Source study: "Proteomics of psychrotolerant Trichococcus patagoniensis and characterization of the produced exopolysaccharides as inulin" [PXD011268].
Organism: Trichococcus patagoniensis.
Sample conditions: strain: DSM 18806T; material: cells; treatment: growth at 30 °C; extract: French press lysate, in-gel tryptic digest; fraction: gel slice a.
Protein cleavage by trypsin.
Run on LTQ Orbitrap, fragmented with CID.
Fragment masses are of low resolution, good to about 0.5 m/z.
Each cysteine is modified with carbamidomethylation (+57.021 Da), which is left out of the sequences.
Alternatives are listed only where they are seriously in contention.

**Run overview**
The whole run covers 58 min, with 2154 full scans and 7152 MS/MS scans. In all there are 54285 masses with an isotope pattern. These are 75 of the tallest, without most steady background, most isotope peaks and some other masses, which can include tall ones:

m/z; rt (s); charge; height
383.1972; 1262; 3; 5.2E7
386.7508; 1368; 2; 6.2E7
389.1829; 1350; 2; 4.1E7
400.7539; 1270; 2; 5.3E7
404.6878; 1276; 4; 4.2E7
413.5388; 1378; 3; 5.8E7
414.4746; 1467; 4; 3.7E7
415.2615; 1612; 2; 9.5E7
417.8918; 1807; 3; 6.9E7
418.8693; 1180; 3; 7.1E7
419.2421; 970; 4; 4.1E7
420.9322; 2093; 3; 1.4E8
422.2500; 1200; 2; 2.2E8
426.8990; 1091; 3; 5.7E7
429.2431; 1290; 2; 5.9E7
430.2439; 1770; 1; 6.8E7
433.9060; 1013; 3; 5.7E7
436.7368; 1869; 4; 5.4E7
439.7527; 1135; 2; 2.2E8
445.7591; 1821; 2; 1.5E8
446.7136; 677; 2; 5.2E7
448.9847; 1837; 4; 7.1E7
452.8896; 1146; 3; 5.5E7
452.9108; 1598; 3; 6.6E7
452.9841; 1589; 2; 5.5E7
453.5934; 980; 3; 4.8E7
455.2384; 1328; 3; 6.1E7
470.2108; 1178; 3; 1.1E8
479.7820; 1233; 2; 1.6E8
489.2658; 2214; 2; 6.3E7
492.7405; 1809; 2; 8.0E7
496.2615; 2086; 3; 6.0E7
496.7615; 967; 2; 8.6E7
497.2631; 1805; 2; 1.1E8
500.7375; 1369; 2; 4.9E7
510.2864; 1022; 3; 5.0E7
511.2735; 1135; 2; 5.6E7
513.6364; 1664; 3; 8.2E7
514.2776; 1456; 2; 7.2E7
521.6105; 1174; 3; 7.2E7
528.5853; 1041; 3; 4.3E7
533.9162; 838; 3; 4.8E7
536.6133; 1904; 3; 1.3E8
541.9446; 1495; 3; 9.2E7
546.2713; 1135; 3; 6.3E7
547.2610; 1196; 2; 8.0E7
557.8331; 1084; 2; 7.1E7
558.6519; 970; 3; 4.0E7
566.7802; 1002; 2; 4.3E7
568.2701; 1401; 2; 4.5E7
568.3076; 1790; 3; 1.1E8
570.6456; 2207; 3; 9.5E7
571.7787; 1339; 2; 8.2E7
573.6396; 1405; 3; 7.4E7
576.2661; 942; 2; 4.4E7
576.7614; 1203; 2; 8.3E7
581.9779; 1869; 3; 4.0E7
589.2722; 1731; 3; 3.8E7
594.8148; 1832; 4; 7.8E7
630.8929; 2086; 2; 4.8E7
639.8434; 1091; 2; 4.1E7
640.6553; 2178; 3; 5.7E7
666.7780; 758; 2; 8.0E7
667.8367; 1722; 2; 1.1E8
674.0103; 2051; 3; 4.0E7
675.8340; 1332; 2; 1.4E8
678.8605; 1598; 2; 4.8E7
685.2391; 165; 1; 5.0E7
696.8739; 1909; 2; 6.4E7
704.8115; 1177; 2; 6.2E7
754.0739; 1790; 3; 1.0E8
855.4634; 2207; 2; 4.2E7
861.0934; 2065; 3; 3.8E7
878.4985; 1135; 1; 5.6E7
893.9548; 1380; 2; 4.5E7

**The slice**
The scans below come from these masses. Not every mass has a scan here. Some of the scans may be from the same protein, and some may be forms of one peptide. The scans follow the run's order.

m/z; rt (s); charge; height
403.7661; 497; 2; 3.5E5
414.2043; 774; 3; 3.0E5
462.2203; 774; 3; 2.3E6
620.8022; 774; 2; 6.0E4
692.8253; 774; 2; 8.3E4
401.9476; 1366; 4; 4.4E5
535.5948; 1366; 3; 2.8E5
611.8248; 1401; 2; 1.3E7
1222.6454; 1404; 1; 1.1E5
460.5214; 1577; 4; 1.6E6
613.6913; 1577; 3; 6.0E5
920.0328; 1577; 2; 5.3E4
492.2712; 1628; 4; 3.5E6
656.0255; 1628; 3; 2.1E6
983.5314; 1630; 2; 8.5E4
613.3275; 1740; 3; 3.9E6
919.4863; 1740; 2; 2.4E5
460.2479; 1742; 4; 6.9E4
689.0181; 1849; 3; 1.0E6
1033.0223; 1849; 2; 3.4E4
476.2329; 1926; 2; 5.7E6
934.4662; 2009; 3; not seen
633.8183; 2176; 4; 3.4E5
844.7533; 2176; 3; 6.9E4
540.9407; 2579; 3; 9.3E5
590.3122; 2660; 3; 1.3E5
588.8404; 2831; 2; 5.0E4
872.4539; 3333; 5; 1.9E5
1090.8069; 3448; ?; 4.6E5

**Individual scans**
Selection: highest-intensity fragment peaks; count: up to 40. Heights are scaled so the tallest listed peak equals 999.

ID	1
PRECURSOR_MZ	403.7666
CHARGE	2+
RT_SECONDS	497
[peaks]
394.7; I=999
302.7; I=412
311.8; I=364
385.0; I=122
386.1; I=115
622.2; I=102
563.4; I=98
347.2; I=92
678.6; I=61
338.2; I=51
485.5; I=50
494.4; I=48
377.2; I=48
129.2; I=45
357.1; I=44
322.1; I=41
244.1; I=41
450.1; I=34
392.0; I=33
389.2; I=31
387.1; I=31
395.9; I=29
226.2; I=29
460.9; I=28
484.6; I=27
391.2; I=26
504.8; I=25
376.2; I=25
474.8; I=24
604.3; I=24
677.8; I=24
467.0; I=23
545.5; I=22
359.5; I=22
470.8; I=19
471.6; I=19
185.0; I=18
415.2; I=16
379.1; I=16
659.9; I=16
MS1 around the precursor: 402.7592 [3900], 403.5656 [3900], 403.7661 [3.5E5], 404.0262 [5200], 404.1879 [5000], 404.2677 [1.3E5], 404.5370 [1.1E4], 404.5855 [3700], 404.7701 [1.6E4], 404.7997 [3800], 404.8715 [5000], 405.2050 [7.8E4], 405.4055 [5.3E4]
Assignments:
  185.0 b2
  244.1 y2
  311.8 y5^2
  322.1 b3
  347.2 y6^2
  357.1 y3
  394.7 precursor-18^2
  450.1 b4
  563.4 b5
  622.2 y5
Sequences that fit:
1. LAHKLPK [0.99]
Source protein: asparagine synthase (glutamine-hydrolyzing) (C8U37_106129, A0A2T5IMF6)

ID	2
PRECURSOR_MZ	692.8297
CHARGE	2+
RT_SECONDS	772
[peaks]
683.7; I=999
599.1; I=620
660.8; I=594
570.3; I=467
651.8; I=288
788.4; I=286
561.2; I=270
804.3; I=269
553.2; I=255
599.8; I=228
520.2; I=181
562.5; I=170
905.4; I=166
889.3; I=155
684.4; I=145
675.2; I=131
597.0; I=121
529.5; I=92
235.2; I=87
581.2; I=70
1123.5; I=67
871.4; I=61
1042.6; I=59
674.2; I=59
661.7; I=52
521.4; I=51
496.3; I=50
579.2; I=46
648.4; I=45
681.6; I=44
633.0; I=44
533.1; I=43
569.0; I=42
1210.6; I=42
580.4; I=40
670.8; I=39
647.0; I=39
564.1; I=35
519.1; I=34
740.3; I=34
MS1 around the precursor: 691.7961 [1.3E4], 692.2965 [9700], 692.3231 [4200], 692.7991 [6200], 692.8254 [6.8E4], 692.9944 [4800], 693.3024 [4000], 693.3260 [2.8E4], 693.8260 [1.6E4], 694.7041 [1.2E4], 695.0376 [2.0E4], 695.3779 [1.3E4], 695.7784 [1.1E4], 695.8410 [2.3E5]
Assignments:
  496.3 b4
  553.2 y10-18^2
  562.5 y10^2
  569.0 a5
  579.2 b5-18
  597.0 b5
  674.2 y6-17
  683.7 precursor-18^2
  788.4 y7
  871.4 y8-18
  889.3 y8
  1123.5 y10
  1210.6 b11
Sequences that fit:
1. M[Oxidation]NPHTPMVTGQR [0.85]
Source protein: V-type ATP synthase alpha chain (atpA, A0A2T5IRF4)

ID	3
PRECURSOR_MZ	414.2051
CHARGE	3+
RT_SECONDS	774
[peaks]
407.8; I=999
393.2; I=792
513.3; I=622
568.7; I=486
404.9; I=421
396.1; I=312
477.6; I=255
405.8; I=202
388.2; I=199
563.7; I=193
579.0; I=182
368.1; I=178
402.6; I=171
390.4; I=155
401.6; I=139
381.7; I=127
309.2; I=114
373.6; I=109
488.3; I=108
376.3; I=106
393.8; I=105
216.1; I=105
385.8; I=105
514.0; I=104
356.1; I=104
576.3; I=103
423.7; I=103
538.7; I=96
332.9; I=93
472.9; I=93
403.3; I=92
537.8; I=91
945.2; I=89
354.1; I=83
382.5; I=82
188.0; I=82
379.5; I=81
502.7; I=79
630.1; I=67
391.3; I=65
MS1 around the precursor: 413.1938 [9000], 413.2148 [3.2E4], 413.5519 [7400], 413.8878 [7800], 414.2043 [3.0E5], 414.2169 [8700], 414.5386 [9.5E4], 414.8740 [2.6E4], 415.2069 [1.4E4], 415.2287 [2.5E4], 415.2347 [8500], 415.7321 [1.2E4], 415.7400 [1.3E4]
Assignments:
  188.0 a2
  216.1 b2
  309.2 y5^2
  373.6 y6^2
  376.3 y10^3
  477.6 y8^2
  488.3 y4
  513.3 y9^2
  563.7 y10^2
Sequences that fit:
1. NTAAHEEPIMK [0.99]
Source protein: DNA mismatch repair protein MutL (mutL, A0A2T5ILH6)

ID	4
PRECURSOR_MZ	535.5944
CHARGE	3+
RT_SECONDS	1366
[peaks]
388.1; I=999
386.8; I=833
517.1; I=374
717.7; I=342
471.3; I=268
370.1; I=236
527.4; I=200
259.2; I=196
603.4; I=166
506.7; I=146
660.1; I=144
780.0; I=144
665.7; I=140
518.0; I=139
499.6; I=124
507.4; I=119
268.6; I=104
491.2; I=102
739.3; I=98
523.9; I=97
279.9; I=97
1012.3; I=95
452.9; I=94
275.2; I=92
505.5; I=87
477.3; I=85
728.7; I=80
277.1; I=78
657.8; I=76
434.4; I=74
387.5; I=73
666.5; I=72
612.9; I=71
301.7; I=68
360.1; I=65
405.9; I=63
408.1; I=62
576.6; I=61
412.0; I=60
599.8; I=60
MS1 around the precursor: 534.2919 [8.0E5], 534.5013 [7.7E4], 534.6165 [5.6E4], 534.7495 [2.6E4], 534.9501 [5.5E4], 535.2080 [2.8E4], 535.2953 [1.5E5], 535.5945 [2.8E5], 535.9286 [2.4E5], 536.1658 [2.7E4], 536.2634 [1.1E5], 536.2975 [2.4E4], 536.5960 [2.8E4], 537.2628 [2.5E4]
Assignments:
  259.2 a3
  275.2 y2
  360.1 b7-18^2
  370.1 y5^2
  603.4 y9^2
  660.1 y10^2
  665.7 b11^2
  717.7 y11^2
  739.3 y5
Sequences that fit:
1. GNDIHTVEYWDKK [0.90]
Source protein: asparagine synthase (glutamine-hydrolyzing) (C8U37_106129, A0A2T5IMF6)

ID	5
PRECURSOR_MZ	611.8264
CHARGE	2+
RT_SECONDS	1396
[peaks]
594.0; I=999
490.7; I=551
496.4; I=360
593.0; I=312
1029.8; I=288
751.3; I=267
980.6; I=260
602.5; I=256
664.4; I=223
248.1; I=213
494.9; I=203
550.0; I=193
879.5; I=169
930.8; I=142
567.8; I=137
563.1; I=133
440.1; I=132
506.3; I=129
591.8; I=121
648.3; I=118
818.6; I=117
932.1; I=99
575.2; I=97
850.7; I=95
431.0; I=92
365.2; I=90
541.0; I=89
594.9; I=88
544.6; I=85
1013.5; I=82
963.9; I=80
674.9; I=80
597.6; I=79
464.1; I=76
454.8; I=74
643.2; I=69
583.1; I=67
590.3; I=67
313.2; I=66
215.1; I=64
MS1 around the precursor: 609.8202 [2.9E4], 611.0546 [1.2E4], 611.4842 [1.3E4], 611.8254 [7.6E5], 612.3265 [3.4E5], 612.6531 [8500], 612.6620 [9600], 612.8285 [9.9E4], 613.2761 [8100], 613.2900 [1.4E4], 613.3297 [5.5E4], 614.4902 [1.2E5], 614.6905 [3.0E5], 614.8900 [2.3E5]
Assignments:
  215.1 a2
  490.7 y8^2
  664.4 y5
  751.3 y6
  879.5 y7
  980.6 y8
Sequences that fit:
1. EITQSNYLVR [0.99]
Source protein: V-type ATP synthase alpha chain (atpA, A0A2T5IRF4)

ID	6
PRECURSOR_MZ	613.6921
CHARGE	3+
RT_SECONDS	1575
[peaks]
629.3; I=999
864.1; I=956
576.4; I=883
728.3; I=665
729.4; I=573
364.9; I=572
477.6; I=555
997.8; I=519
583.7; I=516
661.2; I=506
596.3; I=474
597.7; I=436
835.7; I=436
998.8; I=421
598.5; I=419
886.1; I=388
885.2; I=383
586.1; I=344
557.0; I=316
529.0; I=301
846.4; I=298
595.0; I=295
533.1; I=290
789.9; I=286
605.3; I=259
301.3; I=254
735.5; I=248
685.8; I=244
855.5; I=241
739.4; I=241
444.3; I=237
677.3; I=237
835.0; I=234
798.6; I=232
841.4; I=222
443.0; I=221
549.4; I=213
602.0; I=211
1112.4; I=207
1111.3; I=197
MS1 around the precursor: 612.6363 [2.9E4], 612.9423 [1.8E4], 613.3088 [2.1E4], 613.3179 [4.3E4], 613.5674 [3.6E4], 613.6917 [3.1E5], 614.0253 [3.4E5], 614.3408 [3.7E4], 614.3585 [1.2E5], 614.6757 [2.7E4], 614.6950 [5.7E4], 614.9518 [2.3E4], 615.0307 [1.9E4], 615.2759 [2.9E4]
Assignments:
  364.9 y7^2
  443.0 b9^2
  444.3 y4
  477.6 y9^2
  576.4 y17^3
  629.3 y6
  685.8 y13^2
  728.3 y7
  739.4 b15-17^2 or b15-18^2
  789.9 b16-17^2 or b16-18^2
  798.6 b16^2
  835.0 y16^2
  841.4 y8
  885.2 b9
  1111.3 b11
Sequences that fit:
1. IGAEVKDGDILVGKVTPK [0.99]
Source protein: DNA-directed RNA polymerase subunit beta (rpoB, A0A2T5IJE2)

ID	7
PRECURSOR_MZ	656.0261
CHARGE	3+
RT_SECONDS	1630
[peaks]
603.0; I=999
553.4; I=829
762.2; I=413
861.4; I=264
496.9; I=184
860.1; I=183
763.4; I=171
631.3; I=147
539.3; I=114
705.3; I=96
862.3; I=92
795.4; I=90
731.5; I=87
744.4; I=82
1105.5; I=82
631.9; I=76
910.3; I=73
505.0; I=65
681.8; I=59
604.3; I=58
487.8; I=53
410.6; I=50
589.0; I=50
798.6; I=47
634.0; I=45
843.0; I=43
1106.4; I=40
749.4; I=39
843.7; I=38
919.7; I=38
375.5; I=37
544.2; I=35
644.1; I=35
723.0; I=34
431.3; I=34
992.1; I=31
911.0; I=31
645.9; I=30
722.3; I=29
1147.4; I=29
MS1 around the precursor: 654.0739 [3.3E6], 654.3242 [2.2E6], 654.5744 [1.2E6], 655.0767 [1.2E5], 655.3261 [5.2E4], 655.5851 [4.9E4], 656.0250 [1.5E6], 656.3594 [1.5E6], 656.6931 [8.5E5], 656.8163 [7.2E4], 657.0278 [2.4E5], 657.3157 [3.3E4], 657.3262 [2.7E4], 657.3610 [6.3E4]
Assignments:
  496.9 b10^2
  505.0 y4
  544.2 b11-18^2
  553.4 b11^2
  603.0 b12^2
  604.3 y5
  631.3 b13^2
  681.8 b14^2
  705.3 y6
  731.5 b15^2
  744.4 y7-18
  749.4 b7
  762.2 y7
  795.4 b16^2
  860.1 b17^2
  861.4 y8
  862.3 y8 iso1
  919.7 y18^2
  1105.5 b11
  1106.4 b11 iso1
Sequences that fit:
1. KVGDHVIAGDIVGTVQETK [0.99]
Source protein: V-type ATP synthase alpha chain (atpA, A0A2T5IRF4)

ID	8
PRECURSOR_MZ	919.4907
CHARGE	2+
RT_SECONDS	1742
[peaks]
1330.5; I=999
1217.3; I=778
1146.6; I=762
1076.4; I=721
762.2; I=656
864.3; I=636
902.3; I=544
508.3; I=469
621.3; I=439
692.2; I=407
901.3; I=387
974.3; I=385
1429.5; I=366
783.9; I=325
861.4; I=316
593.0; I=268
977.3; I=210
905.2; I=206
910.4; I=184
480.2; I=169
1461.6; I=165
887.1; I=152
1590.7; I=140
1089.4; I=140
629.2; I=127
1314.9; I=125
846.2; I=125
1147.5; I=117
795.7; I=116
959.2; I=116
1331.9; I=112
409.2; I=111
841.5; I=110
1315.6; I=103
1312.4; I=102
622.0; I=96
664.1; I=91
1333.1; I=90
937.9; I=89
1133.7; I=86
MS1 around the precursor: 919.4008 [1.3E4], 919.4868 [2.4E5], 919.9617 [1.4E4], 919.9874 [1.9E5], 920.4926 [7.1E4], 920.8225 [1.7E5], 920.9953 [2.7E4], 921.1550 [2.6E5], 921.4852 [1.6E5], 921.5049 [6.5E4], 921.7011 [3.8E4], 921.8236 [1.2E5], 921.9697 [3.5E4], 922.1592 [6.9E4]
Against scan 7, the neutral mass is about 128.09 Da lighter. Shared peaks include that scan's y7 and y8. Shifted by that mass, divided by the ion's charge: scan 7's b7 to 621.3 (b6 here), b11 to 977.3 (b10 here), b17^2 to 795.7 (b16^2 here).
Assignments:
  409.2 b4
  480.2 a5 or b10-18^2
  508.3 b5
  593.0 a6
  621.3 b6
  664.1 a7
  692.2 b7
  762.2 y7
  783.9 y15^2
  795.7 b16^2
  841.5 y16^2
  846.2 b9-18
  861.4 y8
  864.3 b9
  910.4 precursor-18^2
  959.2 b10-18
  974.3 y9
  977.3 b10
  1076.4 b11
  1089.4 y10
  1133.7 b12
  1146.6 y11
  1147.5 y11 iso1
  1217.3 y12
  1312.4 y13-18
  1315.6 b14-18
  1330.5 y13
  1429.5 y14
  1461.6 b15
  1590.7 b16
Sequences that fit:
1. VGDHVIAGDIVGTVQETK [0.99]
Source protein: V-type ATP synthase alpha chain (atpA, A0A2T5IRF4)

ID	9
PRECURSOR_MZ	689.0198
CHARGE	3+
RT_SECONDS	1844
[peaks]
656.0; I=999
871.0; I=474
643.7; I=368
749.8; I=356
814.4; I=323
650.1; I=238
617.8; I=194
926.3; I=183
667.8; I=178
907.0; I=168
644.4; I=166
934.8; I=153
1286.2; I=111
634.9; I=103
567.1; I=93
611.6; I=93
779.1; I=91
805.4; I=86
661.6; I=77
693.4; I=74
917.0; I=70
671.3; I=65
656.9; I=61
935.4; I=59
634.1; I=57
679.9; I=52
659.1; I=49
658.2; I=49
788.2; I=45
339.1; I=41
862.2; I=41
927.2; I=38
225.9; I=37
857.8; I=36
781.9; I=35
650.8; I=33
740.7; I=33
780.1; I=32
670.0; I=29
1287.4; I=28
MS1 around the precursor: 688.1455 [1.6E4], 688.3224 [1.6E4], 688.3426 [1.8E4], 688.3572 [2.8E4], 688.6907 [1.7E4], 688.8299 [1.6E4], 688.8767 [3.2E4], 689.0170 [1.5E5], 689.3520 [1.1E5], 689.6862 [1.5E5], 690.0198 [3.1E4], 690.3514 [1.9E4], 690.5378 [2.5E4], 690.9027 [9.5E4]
Assignments:
  567.1 b5
  617.8 y16-18^3 or y16-17^3
  634.9 y11-17^2 or y11-18^2
  643.7 y11^2
  650.1 y17-18^3 or y17-17^3
  656.0 y17^3
  659.1 y5
  679.9 b6
  693.4 y12^2
  740.7 y13-18^2
  749.8 y13^2
  779.1 b7
  780.1 b7 iso1
  781.9 b14^2
  788.2 y6
  805.4 y14-18^2 or y14-17^2
  814.4 y14^2
  871.0 y15^2
  907.0 b16^2
  917.0 y7
  926.3 y16-17^2 or y16-18^2
  934.8 y16^2
  1286.2 y11
Sequences that fit:
1. VPQLEIVPNSAEERLHSM[Oxidation] [0.99]
Source protein: Alpha-S1-casein (CSN1S1, P02662, Bos taurus), a common contaminant

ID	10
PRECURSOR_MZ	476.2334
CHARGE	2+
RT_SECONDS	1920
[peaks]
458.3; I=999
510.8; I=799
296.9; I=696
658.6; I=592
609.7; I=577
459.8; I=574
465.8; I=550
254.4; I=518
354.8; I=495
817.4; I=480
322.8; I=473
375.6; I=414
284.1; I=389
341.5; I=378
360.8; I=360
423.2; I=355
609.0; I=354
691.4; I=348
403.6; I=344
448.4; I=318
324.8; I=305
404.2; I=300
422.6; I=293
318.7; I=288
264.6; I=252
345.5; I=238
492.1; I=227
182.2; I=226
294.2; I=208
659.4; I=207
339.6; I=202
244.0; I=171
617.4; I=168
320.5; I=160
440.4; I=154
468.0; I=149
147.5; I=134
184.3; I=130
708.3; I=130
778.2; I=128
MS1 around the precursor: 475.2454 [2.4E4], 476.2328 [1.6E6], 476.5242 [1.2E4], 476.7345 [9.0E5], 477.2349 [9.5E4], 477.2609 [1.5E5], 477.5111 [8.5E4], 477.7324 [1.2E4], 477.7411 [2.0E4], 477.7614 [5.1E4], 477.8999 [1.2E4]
Assignments:
  147.5 y1
  244.0 b2
  294.2 y2
  354.8 y5^2
  423.2 y3
  609.7 y4
  708.3 y5
Sequences that fit:
1. ENVWEFK [0.75]
Source protein: V-type ATP synthase alpha chain (atpA, A0A2T5IRF4), if the peptide is right

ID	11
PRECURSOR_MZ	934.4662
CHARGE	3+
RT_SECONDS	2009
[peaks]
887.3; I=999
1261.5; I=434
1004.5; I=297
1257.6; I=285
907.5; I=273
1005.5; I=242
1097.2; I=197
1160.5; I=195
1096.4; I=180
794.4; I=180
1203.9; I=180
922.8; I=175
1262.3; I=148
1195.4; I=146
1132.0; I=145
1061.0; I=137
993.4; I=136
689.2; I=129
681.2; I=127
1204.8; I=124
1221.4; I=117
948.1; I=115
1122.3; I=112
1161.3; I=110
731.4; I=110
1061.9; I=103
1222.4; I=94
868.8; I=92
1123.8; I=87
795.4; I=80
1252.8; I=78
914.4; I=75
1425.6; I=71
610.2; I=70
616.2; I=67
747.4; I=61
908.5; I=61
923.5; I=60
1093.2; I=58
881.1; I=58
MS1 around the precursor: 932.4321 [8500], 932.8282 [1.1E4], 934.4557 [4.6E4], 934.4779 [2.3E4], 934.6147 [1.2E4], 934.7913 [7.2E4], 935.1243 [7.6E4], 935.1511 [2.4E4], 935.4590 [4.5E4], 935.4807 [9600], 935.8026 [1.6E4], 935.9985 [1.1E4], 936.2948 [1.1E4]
Assignments:
  610.2 b7
  616.2 y5
  681.2 b8
  731.4 y6
  747.4 y13^2
  794.4 b9
  795.4 b9 iso1
  887.3 y24^3
  907.5 b10
  908.5 b10 iso1
  948.1 y16^2
  993.4 y8
  1004.5 y17^2
  1061.0 y18^2
  1096.4 y19^2
  1122.3 y9
  1132.0 y20^2
  1160.5 y21^2
  1195.4 b12
  1203.9 y22^2
  1221.4 y10
  1222.4 y10 iso1
  1257.6 b24^2
  1261.5 y23^2
Sequences that fit:
1. AAHDSGAALLCQNDGVVEYVDAKEIR [0.90]
Source protein: DNA-directed RNA polymerase subunit beta (rpoB, A0A2T5IJE2)

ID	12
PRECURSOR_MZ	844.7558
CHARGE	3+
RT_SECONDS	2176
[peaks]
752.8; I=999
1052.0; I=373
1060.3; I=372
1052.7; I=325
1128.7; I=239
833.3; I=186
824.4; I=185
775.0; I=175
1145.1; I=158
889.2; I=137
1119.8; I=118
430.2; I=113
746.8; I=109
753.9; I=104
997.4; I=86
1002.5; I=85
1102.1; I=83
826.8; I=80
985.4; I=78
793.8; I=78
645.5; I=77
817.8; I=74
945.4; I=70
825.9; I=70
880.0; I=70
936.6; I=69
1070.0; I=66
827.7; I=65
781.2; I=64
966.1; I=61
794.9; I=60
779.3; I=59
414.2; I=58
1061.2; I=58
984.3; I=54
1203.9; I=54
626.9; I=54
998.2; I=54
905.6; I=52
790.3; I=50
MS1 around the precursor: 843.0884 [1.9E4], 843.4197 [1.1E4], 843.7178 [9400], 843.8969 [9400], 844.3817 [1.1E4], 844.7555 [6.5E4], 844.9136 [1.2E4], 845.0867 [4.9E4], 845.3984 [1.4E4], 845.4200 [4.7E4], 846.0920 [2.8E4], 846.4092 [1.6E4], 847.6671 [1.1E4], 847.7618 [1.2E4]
Assignments:
  414.2 b3
  430.2 y4
  746.8 y19-18^3
  752.8 y19^3
  775.0 y13^2
  824.4 y14^2
  880.0 y15-18^2
  889.2 y15^2
  945.4 y16^2
  984.3 b8
  1002.5 y17^2
  1052.0 b17^2
  1060.3 y18^2
  1119.8 y19-18^2
  1128.7 y19^2
  1145.1 b19^2
Sequences that fit:
1. YIHDNLEVPIERVDYMDVSPK [0.99]
Source protein: DNA-directed RNA polymerase subunit beta (rpoB, A0A2T5IJE2)

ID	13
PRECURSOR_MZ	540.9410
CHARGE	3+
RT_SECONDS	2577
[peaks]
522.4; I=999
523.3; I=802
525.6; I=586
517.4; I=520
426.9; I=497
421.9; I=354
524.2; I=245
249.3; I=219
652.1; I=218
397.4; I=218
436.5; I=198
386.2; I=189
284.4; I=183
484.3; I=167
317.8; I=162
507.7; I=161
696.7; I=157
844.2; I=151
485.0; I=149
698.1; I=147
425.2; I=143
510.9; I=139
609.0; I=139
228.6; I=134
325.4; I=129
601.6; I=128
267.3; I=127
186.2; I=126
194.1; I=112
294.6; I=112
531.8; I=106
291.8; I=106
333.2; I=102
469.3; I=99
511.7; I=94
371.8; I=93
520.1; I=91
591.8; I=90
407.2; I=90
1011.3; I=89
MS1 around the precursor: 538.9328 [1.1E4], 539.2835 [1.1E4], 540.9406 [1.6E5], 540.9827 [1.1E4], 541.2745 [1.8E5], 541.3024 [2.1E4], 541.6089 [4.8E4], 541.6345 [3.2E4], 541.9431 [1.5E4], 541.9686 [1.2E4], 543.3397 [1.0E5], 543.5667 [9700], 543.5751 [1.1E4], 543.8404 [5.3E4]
Assignments: no assignments
Sequences that fit: none found

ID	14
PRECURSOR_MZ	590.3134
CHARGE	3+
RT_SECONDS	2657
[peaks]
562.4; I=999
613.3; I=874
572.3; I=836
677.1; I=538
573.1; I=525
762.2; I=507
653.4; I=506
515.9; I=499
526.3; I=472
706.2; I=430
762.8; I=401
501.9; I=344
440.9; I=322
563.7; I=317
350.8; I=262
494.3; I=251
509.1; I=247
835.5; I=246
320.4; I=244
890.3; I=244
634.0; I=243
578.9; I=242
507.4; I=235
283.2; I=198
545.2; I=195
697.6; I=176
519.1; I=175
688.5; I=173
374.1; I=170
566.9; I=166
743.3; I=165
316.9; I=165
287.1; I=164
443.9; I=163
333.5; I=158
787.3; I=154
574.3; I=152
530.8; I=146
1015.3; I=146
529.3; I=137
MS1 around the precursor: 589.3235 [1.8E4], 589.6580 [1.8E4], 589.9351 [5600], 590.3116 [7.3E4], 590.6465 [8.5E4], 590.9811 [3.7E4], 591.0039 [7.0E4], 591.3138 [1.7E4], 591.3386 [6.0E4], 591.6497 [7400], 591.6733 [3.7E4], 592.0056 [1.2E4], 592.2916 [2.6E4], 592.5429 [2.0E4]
Assignments:
  507.4 y9^2
  526.3 b5-18
  563.7 y10^2
  613.3 y11^2
  653.4 b12^2
  677.1 y12^2
  706.2 y13^2
  762.2 b14^2 or y14^2
Sequences that fit:
1. MNIGQVLELHLGM[Oxidation]AAR [0.99]
Source protein: DNA-directed RNA polymerase subunit beta (rpoB, A0A2T5IJE2)

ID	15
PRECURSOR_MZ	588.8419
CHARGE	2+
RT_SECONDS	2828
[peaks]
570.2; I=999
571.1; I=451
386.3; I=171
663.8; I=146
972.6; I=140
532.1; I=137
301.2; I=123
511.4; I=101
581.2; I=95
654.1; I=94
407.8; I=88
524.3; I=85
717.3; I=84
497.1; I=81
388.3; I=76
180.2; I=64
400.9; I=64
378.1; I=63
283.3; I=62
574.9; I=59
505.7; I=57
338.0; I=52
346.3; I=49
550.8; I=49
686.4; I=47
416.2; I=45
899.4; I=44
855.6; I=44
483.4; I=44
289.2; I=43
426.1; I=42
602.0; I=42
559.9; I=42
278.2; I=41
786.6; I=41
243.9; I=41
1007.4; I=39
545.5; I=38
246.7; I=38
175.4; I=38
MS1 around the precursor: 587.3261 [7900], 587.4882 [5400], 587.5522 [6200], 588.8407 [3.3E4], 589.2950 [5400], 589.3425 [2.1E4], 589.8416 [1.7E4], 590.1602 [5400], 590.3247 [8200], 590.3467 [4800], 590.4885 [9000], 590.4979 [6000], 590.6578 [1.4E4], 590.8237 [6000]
Assignments:
  175.4 y1
  278.2 b2
  346.3 y3
  532.1 y9^2
  786.6 y7
Sequences that fit:
1. NYITLILNGR [0.90]
Source protein: DNA mismatch repair protein MutL (mutL, A0A2T5ILH6)

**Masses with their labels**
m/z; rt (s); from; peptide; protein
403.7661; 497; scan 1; LAHKLPK; asparagine synthase (glutamine-hydrolyzing) (A0A2T5IMF6)
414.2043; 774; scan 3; NTAAHEEPIMK; mutL
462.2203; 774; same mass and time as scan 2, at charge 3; M[Oxidation]NPHTPMVTGQR; atpA
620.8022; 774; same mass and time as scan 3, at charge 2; NTAAHEEPIMK; mutL
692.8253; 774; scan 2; M[Oxidation]NPHTPMVTGQR; atpA
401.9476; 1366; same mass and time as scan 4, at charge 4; GNDIHTVEYWDKK; asparagine synthase (glutamine-hydrolyzing) (A0A2T5IMF6)
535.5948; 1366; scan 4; GNDIHTVEYWDKK; asparagine synthase (glutamine-hydrolyzing) (A0A2T5IMF6)
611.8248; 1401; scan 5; EITQSNYLVR; atpA
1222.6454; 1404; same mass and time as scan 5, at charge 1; EITQSNYLVR; atpA
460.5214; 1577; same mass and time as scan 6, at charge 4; IGAEVKDGDILVGKVTPK; rpoB
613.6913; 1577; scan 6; IGAEVKDGDILVGKVTPK; rpoB
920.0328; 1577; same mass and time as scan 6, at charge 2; IGAEVKDGDILVGKVTPK; rpoB
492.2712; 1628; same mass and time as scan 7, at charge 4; KVGDHVIAGDIVGTVQETK; atpA
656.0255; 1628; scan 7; KVGDHVIAGDIVGTVQETK; atpA
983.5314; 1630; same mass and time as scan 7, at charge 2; KVGDHVIAGDIVGTVQETK; atpA
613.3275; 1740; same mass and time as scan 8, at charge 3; VGDHVIAGDIVGTVQETK; atpA
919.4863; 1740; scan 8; VGDHVIAGDIVGTVQETK; atpA
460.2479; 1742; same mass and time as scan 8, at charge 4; VGDHVIAGDIVGTVQETK; atpA
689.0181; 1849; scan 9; VPQLEIVPNSAEERLHSM[Oxidation]; CSN1S1 of Bos taurus, a contaminant
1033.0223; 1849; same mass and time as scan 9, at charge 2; VPQLEIVPNSAEERLHSM[Oxidation]; CSN1S1 of Bos taurus, a contaminant
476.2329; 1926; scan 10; ENVWEFK (uncertain); atpA, if the peptide is right
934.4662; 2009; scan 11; AAHDSGAALLCQNDGVVEYVDAKEIR; rpoB
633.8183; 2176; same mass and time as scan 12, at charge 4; YIHDNLEVPIERVDYMDVSPK; rpoB
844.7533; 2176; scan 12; YIHDNLEVPIERVDYMDVSPK; rpoB
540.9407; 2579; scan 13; not assigned; -
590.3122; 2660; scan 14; MNIGQVLELHLGM[Oxidation]AAR; rpoB
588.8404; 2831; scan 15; NYITLILNGR; mutL
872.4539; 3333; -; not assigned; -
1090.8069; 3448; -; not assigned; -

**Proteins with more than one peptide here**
- Scans 1 and 4: 2 peptides of asparagine synthase (glutamine-hydrolyzing) (C8U37_106129, A0A2T5IMF6). These scans cover residues 214-226 and 396-402 of its 625 residues.
- Scans 2, 5, 7 and 8: 4 peptides of V-type ATP synthase alpha chain (atpA, A0A2T5IRF4). These scans cover residues 96-105, 125-143 and 203-214 of its 594 residues. Scan 10 may belong here too.
- Scans 3 and 15: 2 peptides of DNA mismatch repair protein MutL (mutL, A0A2T5ILH6). These scans cover residues 247-256 and 453-463 of its 676 residues.
- Scans 6, 11, 12 and 14: 4 peptides of DNA-directed RNA polymerase subunit beta (rpoB, A0A2T5IJE2). These scans cover residues 600-620, 670-695, 828-845 and 962-977 of its 1175 residues.